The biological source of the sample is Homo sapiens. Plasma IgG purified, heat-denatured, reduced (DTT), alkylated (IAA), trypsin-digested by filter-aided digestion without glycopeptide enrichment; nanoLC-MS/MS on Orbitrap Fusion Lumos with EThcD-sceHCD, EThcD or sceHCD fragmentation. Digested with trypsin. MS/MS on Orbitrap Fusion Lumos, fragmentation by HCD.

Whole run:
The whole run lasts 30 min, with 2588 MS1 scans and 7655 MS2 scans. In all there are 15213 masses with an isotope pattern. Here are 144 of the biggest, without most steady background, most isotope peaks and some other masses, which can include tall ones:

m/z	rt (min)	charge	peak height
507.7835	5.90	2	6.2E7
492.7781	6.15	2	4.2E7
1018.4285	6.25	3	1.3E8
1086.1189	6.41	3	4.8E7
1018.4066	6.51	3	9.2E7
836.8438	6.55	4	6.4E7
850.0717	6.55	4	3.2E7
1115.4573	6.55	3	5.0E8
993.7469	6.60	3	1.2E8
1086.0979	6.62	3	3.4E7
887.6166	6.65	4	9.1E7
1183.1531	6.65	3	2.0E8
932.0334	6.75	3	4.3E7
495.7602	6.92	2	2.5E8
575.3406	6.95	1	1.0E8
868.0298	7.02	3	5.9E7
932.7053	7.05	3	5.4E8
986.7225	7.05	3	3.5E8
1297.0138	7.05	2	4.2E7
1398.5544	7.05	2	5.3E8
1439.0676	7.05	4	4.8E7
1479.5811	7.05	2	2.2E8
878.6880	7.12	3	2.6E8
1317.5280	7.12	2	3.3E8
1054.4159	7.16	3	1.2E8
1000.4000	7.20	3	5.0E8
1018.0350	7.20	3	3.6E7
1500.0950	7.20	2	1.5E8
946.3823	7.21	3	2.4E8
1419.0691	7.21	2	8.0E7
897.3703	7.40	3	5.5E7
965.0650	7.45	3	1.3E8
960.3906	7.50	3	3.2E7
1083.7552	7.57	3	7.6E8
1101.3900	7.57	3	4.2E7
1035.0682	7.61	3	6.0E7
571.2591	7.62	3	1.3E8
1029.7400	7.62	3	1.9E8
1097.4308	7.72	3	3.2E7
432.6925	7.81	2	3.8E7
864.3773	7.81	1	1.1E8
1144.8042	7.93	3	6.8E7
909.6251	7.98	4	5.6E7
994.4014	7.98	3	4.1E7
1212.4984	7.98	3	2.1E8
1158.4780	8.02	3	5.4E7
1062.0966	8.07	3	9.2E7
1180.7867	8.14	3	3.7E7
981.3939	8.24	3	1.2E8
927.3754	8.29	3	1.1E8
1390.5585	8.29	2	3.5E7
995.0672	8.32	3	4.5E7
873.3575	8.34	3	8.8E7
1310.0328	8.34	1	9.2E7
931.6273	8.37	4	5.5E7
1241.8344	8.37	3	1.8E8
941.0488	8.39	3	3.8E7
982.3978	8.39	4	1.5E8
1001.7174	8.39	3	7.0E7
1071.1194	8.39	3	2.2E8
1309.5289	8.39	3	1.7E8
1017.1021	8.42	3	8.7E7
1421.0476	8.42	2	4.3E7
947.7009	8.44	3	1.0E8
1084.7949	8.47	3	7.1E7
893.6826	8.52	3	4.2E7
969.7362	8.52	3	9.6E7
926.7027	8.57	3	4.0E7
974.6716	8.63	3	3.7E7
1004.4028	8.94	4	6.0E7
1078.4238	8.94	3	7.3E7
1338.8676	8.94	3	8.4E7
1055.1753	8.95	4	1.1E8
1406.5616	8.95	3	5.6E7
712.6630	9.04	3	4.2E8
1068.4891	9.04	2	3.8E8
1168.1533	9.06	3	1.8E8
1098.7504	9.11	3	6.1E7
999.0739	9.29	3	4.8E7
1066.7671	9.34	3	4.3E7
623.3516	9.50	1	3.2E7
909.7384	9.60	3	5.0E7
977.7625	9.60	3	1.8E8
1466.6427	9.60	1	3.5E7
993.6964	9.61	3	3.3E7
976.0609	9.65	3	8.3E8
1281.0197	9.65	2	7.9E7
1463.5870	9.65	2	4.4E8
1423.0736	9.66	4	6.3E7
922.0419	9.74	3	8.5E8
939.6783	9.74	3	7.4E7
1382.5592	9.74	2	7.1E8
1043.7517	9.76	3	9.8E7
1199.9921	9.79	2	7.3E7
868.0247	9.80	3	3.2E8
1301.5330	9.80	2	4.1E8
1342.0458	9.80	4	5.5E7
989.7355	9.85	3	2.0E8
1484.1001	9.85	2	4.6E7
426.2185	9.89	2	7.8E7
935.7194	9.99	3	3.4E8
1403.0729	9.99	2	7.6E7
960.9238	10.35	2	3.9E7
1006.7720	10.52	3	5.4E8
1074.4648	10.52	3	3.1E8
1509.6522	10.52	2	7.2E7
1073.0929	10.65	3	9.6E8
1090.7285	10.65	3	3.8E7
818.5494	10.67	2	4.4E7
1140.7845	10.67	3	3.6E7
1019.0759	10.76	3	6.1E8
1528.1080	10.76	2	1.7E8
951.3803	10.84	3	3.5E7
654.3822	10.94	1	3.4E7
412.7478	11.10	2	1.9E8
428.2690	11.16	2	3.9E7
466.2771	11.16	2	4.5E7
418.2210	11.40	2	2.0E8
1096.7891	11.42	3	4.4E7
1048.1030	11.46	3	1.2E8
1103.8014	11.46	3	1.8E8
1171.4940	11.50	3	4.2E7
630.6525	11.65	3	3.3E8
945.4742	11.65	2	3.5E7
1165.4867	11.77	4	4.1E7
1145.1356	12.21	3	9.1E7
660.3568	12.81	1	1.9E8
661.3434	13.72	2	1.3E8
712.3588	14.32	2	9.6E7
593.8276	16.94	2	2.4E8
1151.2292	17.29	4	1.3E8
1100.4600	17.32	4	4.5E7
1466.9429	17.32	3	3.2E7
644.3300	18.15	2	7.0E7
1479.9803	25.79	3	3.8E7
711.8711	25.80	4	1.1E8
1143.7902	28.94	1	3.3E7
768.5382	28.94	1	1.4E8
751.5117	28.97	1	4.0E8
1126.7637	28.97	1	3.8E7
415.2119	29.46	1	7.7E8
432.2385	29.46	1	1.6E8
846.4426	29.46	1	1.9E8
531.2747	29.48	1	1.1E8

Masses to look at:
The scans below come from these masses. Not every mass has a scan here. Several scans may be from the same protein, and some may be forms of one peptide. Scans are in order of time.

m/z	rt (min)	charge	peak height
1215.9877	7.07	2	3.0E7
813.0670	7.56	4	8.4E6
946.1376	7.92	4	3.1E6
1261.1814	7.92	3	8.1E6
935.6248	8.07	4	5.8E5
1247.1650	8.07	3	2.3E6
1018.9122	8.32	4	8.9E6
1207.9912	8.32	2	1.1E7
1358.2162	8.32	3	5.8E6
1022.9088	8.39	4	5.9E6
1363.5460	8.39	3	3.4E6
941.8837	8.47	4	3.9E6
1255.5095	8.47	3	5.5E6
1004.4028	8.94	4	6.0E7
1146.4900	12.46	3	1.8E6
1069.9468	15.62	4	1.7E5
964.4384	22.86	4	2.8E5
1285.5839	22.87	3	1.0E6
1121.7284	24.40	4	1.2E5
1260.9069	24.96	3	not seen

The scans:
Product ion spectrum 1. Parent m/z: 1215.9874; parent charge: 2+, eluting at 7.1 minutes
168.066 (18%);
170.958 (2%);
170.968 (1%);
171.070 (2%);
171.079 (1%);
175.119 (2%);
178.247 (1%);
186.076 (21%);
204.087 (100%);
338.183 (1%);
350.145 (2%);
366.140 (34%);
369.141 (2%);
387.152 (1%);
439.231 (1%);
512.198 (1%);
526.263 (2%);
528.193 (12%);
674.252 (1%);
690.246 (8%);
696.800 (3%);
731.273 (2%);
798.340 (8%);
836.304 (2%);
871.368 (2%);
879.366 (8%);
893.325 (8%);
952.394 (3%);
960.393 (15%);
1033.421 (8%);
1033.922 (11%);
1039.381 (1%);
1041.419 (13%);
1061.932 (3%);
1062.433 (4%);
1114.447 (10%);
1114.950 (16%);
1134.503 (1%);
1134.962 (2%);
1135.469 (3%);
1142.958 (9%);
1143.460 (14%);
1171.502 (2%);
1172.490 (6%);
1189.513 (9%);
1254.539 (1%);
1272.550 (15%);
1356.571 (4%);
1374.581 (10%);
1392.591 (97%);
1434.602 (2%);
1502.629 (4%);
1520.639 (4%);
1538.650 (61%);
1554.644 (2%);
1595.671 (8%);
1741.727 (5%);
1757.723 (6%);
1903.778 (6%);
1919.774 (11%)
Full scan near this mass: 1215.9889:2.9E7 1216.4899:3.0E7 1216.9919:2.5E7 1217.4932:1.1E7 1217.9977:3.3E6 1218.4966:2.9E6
Best match: EEQYN(HexNAc3Hex3Fuc1)STYR
P(correct): 90%
Fragment ions: HexNAc-2H2O 168.066 | y1 175.119 | HexNAc-H2O 186.076 | HexNAc 204.087 | y2 338.183 | HexHexNAc 366.140 | b3-H2O 369.141 | b3 387.152 | y3 439.231 | HexHexNAcFuc 512.198 | y4 526.263 | Hex2HexNAc 528.193 | Y1 2+ 696.800 | Y2 2+ 798.340 | Y2+Fuc 2+ 871.368 | Y3 2+ 879.366 | Y4 2+ 960.393 | Y5 2+ 1041.419 | Y0 1189.513 | Y1 1392.591 | Y1+Fuc 1538.650 | Y2 1595.671 | Y2+Fuc 1741.727 | Y3 1757.723 | Y4 1919.774

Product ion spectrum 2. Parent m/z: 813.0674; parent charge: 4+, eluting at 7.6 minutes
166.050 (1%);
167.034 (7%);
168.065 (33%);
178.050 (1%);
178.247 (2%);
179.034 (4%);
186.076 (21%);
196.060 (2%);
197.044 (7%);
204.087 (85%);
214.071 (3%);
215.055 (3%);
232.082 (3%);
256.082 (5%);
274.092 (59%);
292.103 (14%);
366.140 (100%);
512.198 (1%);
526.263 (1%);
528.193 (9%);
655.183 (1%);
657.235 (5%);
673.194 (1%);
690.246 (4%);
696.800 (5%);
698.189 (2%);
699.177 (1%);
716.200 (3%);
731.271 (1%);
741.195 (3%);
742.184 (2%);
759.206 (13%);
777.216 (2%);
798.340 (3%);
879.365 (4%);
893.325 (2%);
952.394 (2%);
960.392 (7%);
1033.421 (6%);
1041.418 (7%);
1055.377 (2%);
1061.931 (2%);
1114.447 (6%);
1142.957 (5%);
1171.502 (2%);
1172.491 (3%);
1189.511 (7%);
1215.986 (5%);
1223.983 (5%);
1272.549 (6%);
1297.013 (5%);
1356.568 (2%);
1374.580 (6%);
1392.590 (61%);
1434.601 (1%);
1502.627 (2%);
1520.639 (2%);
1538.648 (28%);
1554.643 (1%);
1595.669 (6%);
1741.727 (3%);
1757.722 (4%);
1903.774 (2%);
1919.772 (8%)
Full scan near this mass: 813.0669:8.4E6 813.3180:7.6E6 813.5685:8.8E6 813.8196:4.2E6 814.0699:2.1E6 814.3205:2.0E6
Best match: unassigned

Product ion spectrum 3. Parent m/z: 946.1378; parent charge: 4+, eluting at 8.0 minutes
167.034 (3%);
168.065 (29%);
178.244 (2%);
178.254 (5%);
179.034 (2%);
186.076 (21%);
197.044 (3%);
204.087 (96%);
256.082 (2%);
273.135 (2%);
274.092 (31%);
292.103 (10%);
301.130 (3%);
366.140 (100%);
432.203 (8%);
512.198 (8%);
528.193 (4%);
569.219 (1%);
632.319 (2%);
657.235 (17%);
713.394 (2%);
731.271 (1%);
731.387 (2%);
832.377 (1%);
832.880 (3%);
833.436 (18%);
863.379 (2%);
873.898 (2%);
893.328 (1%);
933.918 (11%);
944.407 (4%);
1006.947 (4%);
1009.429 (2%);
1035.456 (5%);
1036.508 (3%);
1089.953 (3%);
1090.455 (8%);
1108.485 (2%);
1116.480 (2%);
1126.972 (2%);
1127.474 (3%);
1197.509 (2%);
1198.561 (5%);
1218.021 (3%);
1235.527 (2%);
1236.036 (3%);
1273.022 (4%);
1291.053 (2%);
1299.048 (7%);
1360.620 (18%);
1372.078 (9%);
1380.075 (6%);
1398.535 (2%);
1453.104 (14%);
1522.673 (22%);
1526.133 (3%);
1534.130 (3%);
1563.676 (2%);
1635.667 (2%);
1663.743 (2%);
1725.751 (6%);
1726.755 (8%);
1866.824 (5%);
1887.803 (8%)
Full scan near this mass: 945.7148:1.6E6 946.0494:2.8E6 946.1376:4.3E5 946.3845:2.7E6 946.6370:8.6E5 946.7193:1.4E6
Best match: HYTNSSQDVTVPC(cam)R carrying about 2118 Da of N-glycan of unsettled composition
P(correct): 90%
Fragment ions: HexNAc-2H2O 168.065 | HexNAc-H2O 186.076 | HexNAc 204.087 | a2 273.135 | b2 301.130 | HexHexNAc 366.140 | y3 432.203 | HexHexNAcFuc 512.198 | Hex2HexNAc 528.193 | y5 632.319 | y6 731.387 | Y0 2+ 832.377 | Y0 2+ 13C 832.880 | Y1 2+ 933.918 | Y1+Fuc 2+ 1006.947 | Y2 2+ 1035.456 | Y2+Fuc 2+ 1108.485 | b10-NH3 1116.480 | Y4 2+ 1197.509 | Y0 1663.743 | Y1 1866.824

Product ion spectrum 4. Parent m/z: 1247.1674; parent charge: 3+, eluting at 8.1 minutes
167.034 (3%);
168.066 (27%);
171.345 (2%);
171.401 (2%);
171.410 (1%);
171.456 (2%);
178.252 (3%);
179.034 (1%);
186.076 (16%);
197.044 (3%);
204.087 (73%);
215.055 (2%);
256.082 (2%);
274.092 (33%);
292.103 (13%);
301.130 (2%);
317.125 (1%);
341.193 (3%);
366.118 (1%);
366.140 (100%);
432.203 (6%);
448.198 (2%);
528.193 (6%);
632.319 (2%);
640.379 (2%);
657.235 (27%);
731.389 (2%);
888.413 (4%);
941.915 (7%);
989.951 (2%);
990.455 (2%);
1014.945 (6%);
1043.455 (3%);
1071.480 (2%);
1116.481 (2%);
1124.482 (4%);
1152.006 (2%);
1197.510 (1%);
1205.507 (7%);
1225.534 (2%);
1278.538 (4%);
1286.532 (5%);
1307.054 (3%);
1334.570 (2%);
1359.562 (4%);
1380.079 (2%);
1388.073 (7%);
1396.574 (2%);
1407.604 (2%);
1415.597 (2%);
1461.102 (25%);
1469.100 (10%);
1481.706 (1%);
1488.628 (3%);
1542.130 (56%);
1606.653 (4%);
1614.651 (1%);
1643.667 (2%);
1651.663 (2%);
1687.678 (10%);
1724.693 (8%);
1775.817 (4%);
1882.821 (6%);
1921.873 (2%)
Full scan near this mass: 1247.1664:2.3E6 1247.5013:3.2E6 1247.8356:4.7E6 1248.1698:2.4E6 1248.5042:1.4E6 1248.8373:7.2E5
Best match: HYTNSSQDVTVPC(cam)R with an N-glycan of about 2076 Da, composition not settled
P(correct): 90%
Fragment ions: HexNAc-2H2O 168.066 | HexNAc-H2O 186.076 | HexNAc 204.087 | NeuAc-H2O 274.092 | NeuAc 292.103 | b2 301.130 | HexHexNAc 366.140 | y3 432.203 | Hex2HexNAc 528.193 | y5 632.319 | HexHexNAcNeuAc 657.235 | y6 731.389 | b10-NH3 1116.481 | Y4 2+ 1197.510 | Y5 2+ 1278.538

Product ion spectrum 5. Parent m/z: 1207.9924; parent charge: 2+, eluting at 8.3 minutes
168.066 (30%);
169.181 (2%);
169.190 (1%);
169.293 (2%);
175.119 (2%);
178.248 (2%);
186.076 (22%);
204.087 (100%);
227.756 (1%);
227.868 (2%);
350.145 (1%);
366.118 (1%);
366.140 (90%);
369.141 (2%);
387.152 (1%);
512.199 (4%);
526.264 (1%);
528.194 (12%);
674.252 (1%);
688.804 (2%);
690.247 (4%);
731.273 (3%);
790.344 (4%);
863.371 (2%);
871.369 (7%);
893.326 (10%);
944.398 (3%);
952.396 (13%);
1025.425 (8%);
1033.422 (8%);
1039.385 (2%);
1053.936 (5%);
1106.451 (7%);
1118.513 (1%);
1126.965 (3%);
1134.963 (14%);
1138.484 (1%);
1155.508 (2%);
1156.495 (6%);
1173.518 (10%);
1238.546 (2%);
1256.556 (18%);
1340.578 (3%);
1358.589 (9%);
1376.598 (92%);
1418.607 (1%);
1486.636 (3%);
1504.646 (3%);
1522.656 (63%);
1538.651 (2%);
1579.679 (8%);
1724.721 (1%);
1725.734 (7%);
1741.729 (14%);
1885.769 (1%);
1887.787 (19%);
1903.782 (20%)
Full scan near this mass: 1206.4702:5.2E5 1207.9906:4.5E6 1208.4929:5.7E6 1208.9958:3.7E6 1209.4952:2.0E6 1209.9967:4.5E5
Best match: EEQFN(HexNAc3Hex3Fuc1)STYR
P(correct): 90%
Fragment ions: HexNAc-2H2O 168.066 | y1 175.119 | HexNAc-H2O 186.076 | HexNAc 204.087 | HexHexNAc 366.140 | b3-H2O 369.141 | b3 387.152 | HexHexNAcFuc 512.199 | y4 526.264 | Hex2HexNAc 528.194 | Y1 2+ 688.804 | Y2 2+ 790.344 | Y2+Fuc 2+ 863.371 | Y3 2+ 871.369 | Y4 2+ 952.396 | Y5 2+ 1033.422 | Y0 1173.518 | Y1 1376.598 | Y1+Fuc 1522.656 | Y2 1579.679 | Y2+Fuc 1725.734 | Y3 1741.729 | Y4 1903.782

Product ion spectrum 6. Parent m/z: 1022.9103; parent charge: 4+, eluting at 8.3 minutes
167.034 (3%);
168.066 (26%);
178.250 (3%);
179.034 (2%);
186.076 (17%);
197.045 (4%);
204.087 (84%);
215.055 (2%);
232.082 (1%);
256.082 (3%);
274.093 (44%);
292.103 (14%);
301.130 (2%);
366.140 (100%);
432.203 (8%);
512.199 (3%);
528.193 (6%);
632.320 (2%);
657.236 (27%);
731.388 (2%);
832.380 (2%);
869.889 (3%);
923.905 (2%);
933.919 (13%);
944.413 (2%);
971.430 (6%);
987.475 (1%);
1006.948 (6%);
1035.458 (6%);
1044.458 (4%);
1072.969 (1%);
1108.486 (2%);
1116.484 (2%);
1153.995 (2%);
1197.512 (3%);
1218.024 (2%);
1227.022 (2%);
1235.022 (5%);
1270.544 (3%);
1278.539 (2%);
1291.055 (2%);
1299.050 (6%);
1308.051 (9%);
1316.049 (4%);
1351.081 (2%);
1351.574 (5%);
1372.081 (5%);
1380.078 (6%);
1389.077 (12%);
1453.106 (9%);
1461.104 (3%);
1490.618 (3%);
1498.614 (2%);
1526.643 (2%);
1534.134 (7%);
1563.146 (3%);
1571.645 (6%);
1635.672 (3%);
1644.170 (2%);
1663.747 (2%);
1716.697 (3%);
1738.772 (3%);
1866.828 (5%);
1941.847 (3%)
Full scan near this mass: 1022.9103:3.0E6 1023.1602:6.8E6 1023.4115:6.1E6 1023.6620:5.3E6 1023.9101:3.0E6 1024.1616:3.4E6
Best match: HYTN(HexNAc5Hex6Fuc1NeuAc1)SSQDVTVPC(cam)R
P(correct): 90%
Fragment ions: HexNAc-2H2O 168.066 | HexNAc-H2O 186.076 | HexNAc 204.087 | NeuAc-H2O 274.093 | NeuAc 292.103 | b2 301.130 | HexHexNAc 366.140 | y3 432.203 | HexHexNAcFuc 512.199 | Hex2HexNAc 528.193 | y5 632.320 | HexHexNAcNeuAc 657.236 | y6 731.388 | Y0 2+ 832.380 | Y1 2+ 933.919 | Y1+Fuc 2+ 1006.948 | Y2 2+ 1035.458 | y9-NH3 1044.458 | Y2+Fuc 2+ 1108.486 | Y3 2+ 1116.484 | Y4 2+ 1197.512 | Y5 2+ 1278.539 | Y0 1663.747 | Y1 1866.828

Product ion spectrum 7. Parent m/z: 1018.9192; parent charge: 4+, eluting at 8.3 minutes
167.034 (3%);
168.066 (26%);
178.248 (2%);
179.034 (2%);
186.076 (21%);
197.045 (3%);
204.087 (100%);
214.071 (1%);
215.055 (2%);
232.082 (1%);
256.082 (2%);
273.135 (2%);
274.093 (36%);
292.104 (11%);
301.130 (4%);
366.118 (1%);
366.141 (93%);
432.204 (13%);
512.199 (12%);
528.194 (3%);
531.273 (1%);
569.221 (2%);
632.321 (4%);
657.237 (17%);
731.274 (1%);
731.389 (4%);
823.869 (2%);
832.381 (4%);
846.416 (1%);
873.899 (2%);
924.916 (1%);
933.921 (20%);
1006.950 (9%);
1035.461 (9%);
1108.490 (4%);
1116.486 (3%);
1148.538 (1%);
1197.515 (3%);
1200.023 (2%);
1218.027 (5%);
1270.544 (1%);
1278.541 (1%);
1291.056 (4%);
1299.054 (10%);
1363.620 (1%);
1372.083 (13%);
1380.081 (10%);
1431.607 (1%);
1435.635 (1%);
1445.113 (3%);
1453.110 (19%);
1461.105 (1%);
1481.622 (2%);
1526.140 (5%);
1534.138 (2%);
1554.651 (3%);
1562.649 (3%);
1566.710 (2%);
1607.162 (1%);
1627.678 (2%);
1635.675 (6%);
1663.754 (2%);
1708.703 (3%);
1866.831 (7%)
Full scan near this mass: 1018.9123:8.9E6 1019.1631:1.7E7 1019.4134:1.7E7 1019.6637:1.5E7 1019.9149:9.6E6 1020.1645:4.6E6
Best match: HYTNSSQDVTVPC(cam)R plus an N-glycan near 2409 Da; its composition is open
P(correct): 90%
Fragment ions: HexNAc-2H2O 168.066 | HexNAc-H2O 186.076 | HexNAc 204.087 | a2 273.135 | NeuAc-H2O 274.093 | NeuAc 292.104 | b2 301.130 | HexHexNAc 366.141 | y3 432.204 | HexHexNAcFuc 512.199 | Hex2HexNAc 528.194 | y4 531.273 | y5 632.321 | HexHexNAcNeuAc 657.237 | y6 731.389 | Y0 2+ 832.381 | y7 846.416 | Y1 2+ 933.921 | Y1+Fuc 2+ 1006.950 | Y2 2+ 1035.461 | Y2+Fuc 2+ 1108.490 | Y3 2+ 1116.486 | y10 1148.538 | Y4 2+ 1197.515 | Y5 2+ 1278.541 | y12 1363.620 | Y0 1663.754 | Y1 1866.831

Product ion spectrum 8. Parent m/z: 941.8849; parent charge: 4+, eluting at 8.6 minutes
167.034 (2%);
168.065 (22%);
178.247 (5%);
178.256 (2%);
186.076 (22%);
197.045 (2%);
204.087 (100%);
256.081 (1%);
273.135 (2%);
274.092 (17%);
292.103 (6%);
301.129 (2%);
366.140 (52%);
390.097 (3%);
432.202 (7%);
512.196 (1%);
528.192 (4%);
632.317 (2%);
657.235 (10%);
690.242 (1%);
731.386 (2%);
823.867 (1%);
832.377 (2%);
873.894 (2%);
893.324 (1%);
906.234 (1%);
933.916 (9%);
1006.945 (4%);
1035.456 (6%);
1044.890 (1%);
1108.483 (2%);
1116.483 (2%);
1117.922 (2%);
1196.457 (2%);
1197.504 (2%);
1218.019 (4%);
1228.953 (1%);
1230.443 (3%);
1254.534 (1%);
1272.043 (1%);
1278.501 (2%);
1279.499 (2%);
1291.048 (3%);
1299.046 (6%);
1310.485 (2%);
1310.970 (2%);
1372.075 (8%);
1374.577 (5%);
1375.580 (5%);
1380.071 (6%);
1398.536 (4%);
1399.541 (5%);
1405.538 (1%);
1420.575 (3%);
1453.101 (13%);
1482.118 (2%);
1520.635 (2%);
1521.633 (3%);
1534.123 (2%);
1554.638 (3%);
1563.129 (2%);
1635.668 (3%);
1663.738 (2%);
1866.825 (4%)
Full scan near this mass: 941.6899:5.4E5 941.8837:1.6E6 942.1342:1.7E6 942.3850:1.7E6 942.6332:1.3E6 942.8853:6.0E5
Best match: HYTN(HexNAc5Hex4Fuc1NeuAc1)SSQDVTVPC(cam)R
P(correct): 90%
Fragment ions: HexNAc-2H2O 168.065 | HexNAc-H2O 186.076 | HexNAc 204.087 | a2 273.135 | NeuAc-H2O 274.092 | NeuAc 292.103 | b2 301.129 | HexHexNAc 366.140 | y3 432.202 | HexHexNAcFuc 512.196 | Hex2HexNAc 528.192 | y5 632.317 | HexHexNAcNeuAc 657.235 | y6 731.386 | Y0 2+ 832.377 | Y1 2+ 933.916 | Y1+Fuc 2+ 1006.945 | Y2 2+ 1035.456 | Y2+Fuc 2+ 1108.483 | Y3 2+ 1116.483 | Y4 2+ 1197.504 | Y0 1663.738 | Y1 1866.825

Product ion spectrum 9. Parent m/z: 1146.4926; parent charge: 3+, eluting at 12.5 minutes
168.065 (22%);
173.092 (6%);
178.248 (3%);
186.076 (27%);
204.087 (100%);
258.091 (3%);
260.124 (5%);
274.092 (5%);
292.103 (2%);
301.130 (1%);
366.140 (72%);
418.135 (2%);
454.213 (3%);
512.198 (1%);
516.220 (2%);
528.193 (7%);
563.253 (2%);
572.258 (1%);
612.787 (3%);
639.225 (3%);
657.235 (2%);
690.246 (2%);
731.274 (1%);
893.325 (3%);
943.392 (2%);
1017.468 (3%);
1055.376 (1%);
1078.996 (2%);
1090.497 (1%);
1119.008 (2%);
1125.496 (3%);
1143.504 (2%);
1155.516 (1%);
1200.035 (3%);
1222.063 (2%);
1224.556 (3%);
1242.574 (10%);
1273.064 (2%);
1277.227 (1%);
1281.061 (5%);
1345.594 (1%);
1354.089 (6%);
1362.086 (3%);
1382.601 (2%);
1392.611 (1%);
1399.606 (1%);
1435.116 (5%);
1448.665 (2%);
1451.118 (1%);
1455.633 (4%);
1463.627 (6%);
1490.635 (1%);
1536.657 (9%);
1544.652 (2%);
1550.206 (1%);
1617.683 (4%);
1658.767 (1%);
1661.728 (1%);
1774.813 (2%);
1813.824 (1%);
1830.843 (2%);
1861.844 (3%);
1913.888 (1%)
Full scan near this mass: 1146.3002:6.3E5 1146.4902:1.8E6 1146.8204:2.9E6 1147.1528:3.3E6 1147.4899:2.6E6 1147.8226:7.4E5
Best match: unassigned

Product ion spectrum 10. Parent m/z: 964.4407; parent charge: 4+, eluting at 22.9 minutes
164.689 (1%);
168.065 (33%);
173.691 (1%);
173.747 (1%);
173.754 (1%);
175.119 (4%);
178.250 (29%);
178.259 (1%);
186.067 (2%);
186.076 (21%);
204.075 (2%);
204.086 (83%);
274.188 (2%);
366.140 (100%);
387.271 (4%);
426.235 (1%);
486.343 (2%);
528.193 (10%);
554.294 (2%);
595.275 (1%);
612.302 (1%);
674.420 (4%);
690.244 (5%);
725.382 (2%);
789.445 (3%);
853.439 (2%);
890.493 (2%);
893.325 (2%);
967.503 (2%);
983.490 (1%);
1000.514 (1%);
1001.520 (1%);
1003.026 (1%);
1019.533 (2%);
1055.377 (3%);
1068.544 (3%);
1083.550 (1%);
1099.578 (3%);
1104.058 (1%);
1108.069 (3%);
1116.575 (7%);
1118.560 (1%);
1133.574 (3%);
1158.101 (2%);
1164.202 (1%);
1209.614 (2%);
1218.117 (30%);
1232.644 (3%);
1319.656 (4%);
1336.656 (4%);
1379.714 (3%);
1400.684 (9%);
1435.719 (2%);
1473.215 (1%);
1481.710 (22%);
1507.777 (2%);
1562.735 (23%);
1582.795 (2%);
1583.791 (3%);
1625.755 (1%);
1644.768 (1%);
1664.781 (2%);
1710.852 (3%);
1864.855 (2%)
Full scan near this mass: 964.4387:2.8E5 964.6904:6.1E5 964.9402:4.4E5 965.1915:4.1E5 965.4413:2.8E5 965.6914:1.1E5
Best match: LDAPTNLQFVN(HexNAc4Hex5)ETDSTVLVR
P(correct): 90%
Fragment ions: HexNAc-2H2O 168.065 | y1 175.119 | HexNAc-H2O 186.076 | HexNAc 204.086 | y2 274.188 | HexHexNAc 366.140 | y3 387.271 | int PTNL 426.235 | y4 486.343 | Hex2HexNAc 528.193 | int PTNLQ 554.294 | b6-NH3 595.275 | b6 612.302 | y6 674.420 | b7 725.382 | y7 789.445 | b8 853.439 | y8 890.493 | b9-NH3 983.490 | b9 1000.514 | y9-H2O 1001.520 | y9 1019.533 | b10 1099.578 | y10 1133.574 | Y1 2+ 1218.117 | y11 1232.644 | Y2 2+ 1319.656 | y12 1379.714 | Y3 2+ 1400.684 | Y4 2+ 1481.710 | y13 1507.777 | Y5 2+ 1562.735

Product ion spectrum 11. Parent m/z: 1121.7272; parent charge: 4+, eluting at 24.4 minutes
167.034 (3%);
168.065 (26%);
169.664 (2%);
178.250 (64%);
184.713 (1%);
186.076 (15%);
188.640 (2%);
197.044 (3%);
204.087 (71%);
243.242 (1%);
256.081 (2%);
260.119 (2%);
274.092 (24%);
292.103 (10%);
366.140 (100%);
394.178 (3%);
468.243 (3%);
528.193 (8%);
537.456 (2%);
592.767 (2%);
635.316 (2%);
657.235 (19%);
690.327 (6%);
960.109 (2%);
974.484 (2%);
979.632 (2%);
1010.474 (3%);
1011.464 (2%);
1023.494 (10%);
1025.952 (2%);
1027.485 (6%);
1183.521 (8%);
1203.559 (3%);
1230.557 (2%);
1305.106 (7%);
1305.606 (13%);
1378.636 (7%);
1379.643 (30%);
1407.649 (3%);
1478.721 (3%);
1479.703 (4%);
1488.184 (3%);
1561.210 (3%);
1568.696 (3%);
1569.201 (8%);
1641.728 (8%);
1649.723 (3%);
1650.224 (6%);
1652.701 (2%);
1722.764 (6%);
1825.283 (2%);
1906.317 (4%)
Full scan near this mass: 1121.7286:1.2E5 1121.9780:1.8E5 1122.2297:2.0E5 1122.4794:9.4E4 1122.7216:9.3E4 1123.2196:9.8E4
Best match: N(HexNAc4Hex6NeuAc1)VSC(cam)PQLEVPVC(cam)PSGFQLSC(cam)K isolated at M+2
P(correct): 90%
Fragment ions: HexNAc-2H2O 168.065 | HexNAc-H2O 186.076 | HexNAc 204.087 | NeuAc-H2O 274.092 | NeuAc 292.103 | HexHexNAc 366.140 | y3 394.178 | int PQLE 468.243 | Hex2HexNAc 528.193 | y5 635.316 | HexHexNAcNeuAc 657.235 | y12 2+ 690.327 | b9-NH3 1010.474 | y9 1023.494 | b9 1027.485 | y10 1183.521 | Y0 2+ 1203.559 | Y1 2+ 1305.106 | Y1 2+ 13C 1305.606 | y12 1379.643 | y13 1478.721 | Y4 2+ 1568.696 | Y4 2+ 13C 1569.201 | Y5 2+ 1649.723 | Y5 2+ 13C 1650.224

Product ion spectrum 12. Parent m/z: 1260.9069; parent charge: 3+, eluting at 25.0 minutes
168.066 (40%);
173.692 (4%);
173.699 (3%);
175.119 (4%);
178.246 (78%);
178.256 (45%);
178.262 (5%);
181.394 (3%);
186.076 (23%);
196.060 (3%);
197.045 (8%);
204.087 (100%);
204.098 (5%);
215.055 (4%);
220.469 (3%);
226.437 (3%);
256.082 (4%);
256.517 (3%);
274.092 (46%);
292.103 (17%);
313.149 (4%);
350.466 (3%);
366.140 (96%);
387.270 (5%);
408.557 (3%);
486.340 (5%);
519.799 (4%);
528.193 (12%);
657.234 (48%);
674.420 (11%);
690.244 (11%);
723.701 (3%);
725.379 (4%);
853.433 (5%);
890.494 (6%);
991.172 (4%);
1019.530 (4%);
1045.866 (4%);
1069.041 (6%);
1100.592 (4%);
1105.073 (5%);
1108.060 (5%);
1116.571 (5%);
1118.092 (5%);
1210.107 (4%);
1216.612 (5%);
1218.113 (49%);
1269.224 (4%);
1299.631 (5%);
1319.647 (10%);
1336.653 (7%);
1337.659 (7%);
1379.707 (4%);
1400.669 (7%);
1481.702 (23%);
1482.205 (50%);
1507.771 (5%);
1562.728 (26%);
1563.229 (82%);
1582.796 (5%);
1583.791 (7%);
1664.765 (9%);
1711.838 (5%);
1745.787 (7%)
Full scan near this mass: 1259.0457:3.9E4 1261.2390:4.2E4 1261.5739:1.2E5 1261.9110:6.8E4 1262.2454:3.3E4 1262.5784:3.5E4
Best match: LDAPTNLQFVN(HexNAc3Hex4NeuAc1)ETDSTVLVR
P(correct): 90%
Fragment ions: HexNAc-2H2O 168.066 | y1 175.119 | HexNAc-H2O 186.076 | HexNAc 204.087 | NeuAc-H2O 274.092 | NeuAc 292.103 | int PTN 313.149 | HexHexNAc 366.140 | y3 387.270 | y4 486.340 | Hex2HexNAc 528.193 | HexHexNAcNeuAc 657.234 | y6 674.420 | b7 725.379 | b8 853.433 | y8 890.494 | y9 1019.530 | y10-NH3 1116.571 | Y1 2+ 1218.113 | Y2 2+ 1319.647 | y12 1379.707 | Y3 2+ 1400.669 | Y4 2+ 1481.702 | Y4 2+ 13C 1482.205 | y13 1507.771 | Y5 2+ 1562.728 | Y5 2+ 13C 1563.229

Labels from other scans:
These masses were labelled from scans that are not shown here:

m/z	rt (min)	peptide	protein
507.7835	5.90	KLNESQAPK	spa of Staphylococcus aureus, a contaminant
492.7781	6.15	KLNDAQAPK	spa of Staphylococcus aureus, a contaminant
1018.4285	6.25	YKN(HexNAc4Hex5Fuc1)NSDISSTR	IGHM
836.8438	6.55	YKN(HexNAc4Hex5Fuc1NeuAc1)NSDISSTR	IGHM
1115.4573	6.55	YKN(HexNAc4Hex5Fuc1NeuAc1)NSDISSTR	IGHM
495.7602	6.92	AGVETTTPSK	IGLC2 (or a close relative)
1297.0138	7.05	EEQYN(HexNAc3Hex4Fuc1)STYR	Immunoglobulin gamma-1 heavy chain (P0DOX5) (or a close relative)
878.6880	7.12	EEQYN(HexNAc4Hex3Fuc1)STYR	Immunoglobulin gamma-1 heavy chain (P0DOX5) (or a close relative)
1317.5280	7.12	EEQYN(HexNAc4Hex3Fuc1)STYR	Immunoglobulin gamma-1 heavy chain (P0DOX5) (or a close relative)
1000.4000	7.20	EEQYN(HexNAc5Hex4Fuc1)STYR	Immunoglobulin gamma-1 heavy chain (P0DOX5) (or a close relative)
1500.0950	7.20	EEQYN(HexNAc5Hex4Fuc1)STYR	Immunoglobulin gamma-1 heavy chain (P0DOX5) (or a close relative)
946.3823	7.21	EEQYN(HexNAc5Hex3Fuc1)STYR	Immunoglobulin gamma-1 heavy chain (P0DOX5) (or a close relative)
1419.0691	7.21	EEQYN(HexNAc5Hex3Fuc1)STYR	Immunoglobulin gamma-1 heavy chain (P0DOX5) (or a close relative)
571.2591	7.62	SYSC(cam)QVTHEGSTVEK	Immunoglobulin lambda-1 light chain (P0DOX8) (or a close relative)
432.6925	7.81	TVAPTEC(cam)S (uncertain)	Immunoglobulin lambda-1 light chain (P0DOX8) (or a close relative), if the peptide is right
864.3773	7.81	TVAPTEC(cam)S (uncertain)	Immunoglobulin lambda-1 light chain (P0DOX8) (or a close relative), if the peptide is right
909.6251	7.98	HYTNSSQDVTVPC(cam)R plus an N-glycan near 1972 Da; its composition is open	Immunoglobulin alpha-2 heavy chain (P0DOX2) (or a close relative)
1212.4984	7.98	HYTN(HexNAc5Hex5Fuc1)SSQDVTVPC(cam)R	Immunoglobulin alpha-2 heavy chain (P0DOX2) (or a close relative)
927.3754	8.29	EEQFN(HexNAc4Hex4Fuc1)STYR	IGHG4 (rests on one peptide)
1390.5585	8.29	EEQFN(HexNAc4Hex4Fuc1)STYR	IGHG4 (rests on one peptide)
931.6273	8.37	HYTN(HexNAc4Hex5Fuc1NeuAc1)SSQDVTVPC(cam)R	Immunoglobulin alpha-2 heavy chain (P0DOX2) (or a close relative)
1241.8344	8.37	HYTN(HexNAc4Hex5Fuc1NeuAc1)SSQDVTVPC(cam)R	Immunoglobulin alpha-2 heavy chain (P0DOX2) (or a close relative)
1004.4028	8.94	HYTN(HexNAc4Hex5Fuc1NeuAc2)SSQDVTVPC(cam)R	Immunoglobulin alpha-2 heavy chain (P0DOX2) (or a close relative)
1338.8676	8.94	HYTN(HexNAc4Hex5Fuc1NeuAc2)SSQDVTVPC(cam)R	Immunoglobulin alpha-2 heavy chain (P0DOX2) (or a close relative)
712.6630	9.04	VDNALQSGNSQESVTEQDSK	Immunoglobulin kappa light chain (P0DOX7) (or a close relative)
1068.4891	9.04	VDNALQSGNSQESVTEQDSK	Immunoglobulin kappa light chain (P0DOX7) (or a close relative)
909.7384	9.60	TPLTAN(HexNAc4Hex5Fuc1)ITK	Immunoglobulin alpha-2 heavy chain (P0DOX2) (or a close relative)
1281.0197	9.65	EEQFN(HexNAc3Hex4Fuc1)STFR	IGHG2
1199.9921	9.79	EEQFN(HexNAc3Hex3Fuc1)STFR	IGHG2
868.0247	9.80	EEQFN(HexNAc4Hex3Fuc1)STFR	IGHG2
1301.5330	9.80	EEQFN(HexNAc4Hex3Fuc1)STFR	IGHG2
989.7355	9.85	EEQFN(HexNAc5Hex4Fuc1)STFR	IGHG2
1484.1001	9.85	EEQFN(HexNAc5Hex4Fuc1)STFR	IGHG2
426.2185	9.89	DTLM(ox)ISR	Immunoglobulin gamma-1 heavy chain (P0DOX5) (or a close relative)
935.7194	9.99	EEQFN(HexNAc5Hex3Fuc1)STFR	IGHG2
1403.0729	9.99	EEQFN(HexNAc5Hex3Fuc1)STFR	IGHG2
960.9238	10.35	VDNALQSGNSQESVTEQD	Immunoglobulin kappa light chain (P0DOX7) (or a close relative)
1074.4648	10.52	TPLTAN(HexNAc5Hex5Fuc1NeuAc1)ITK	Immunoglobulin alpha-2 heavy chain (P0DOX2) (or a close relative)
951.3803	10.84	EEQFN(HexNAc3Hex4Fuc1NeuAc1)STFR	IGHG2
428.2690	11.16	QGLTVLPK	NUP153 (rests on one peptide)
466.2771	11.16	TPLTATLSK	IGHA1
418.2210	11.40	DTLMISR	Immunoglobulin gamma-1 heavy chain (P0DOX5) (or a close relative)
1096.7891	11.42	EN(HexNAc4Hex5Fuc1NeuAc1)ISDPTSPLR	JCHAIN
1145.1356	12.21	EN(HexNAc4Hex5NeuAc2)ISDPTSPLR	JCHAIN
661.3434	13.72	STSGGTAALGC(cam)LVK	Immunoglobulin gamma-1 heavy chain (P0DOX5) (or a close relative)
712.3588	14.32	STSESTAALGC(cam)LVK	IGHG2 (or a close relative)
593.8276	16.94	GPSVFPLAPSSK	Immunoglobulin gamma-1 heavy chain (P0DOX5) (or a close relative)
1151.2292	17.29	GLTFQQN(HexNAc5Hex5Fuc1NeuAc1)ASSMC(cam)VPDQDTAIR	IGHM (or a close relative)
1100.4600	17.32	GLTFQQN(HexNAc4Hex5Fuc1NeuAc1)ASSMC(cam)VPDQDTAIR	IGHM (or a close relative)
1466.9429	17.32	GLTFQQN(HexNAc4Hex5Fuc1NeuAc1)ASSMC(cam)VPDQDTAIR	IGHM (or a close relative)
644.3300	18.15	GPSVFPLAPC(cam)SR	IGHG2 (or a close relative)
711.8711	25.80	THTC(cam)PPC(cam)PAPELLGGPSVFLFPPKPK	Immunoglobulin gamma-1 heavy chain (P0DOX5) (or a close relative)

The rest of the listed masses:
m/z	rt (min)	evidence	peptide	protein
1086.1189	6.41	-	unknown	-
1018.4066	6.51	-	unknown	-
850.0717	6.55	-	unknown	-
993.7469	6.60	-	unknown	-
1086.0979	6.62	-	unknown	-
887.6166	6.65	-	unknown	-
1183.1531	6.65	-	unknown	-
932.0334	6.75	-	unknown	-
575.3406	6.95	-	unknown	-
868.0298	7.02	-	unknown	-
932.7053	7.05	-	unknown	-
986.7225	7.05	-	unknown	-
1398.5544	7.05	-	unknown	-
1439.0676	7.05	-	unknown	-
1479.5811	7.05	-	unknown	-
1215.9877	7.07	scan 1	EEQYN(HexNAc3Hex3Fuc1)STYR	Immunoglobulin gamma-1 heavy chain (P0DOX5) (or a close relative)
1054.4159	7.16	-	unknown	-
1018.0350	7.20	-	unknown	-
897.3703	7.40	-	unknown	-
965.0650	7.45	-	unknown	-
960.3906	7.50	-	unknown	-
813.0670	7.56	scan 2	unknown	-
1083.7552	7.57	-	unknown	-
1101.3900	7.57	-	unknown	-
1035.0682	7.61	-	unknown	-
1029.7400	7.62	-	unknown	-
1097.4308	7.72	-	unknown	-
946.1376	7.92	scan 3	HYTNSSQDVTVPC(cam)R with an N-glycan of about 2118 Da, composition not settled	Immunoglobulin alpha-2 heavy chain (P0DOX2) (or a close relative)
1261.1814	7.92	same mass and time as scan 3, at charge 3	HYTNSSQDVTVPC(cam)R with an N-glycan of about 2118 Da, composition not settled	Immunoglobulin alpha-2 heavy chain (P0DOX2) (or a close relative)
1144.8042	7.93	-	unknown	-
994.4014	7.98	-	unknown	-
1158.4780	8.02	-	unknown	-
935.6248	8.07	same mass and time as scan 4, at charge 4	HYTNSSQDVTVPC(cam)R with an N-glycan of about 2076 Da, composition not settled	Immunoglobulin alpha-2 heavy chain (P0DOX2) (or a close relative)
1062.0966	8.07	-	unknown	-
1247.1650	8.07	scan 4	HYTNSSQDVTVPC(cam)R, glycosylated (about 2076 Da of glycan, composition uncertain)	Immunoglobulin alpha-2 heavy chain (P0DOX2) (or a close relative)
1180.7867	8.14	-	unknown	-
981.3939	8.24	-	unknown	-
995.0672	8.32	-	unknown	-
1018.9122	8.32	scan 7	HYTNSSQDVTVPC(cam)R carrying about 2409 Da of N-glycan of unsettled composition	Immunoglobulin alpha-2 heavy chain (P0DOX2) (or a close relative)
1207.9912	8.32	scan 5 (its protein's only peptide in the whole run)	EEQFN(HexNAc3Hex3Fuc1)STYR	IGHG4 (rests on one peptide)
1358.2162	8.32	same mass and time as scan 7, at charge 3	HYTNSSQDVTVPC(cam)R, glycosylated (about 2409 Da of glycan, composition uncertain)	Immunoglobulin alpha-2 heavy chain (P0DOX2) (or a close relative)
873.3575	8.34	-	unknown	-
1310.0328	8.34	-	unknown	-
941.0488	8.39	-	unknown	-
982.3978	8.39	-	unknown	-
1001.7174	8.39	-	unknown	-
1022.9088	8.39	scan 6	HYTN(HexNAc5Hex6Fuc1NeuAc1)SSQDVTVPC(cam)R	Immunoglobulin alpha-2 heavy chain (P0DOX2) (or a close relative)
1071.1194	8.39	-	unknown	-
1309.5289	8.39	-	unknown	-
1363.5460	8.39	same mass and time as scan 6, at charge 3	HYTN(HexNAc5Hex6Fuc1NeuAc1)SSQDVTVPC(cam)R	Immunoglobulin alpha-2 heavy chain (P0DOX2) (or a close relative)
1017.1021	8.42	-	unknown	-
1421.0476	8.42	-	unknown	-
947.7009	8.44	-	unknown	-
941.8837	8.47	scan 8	HYTN(HexNAc5Hex4Fuc1NeuAc1)SSQDVTVPC(cam)R	Immunoglobulin alpha-2 heavy chain (P0DOX2) (or a close relative)
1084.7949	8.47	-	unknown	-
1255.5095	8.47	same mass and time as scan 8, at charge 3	HYTN(HexNAc5Hex4Fuc1NeuAc1)SSQDVTVPC(cam)R	Immunoglobulin alpha-2 heavy chain (P0DOX2) (or a close relative)
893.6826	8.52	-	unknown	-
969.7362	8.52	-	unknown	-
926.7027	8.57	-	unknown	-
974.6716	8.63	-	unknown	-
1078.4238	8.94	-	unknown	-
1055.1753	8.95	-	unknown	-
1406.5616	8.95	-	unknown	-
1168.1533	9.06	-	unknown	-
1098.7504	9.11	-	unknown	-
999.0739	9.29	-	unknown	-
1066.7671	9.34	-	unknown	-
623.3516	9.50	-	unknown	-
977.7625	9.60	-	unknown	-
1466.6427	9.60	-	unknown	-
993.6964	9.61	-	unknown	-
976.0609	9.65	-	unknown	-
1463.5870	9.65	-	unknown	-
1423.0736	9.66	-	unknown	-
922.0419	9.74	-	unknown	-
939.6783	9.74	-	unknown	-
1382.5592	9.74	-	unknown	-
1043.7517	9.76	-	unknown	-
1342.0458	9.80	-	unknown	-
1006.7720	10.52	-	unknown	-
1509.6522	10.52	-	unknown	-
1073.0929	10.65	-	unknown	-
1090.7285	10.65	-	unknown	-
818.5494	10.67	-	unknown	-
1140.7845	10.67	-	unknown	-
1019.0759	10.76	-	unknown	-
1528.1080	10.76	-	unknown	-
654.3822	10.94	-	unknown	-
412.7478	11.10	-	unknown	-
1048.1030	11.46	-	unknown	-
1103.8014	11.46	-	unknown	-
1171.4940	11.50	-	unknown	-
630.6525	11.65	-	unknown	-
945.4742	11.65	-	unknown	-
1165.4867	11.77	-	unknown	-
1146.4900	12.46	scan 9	unknown	-
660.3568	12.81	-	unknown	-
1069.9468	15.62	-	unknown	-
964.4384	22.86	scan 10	LDAPTNLQFVN(HexNAc4Hex5)ETDSTVLVR	FN1
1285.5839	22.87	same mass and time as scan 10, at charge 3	LDAPTNLQFVN(HexNAc4Hex5)ETDSTVLVR	FN1
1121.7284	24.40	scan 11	N(HexNAc4Hex6NeuAc1)VSC(cam)PQLEVPVC(cam)PSGFQLSC(cam)K isolated at M+2	VWF
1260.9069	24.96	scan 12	LDAPTNLQFVN(HexNAc3Hex4NeuAc1)ETDSTVLVR	FN1
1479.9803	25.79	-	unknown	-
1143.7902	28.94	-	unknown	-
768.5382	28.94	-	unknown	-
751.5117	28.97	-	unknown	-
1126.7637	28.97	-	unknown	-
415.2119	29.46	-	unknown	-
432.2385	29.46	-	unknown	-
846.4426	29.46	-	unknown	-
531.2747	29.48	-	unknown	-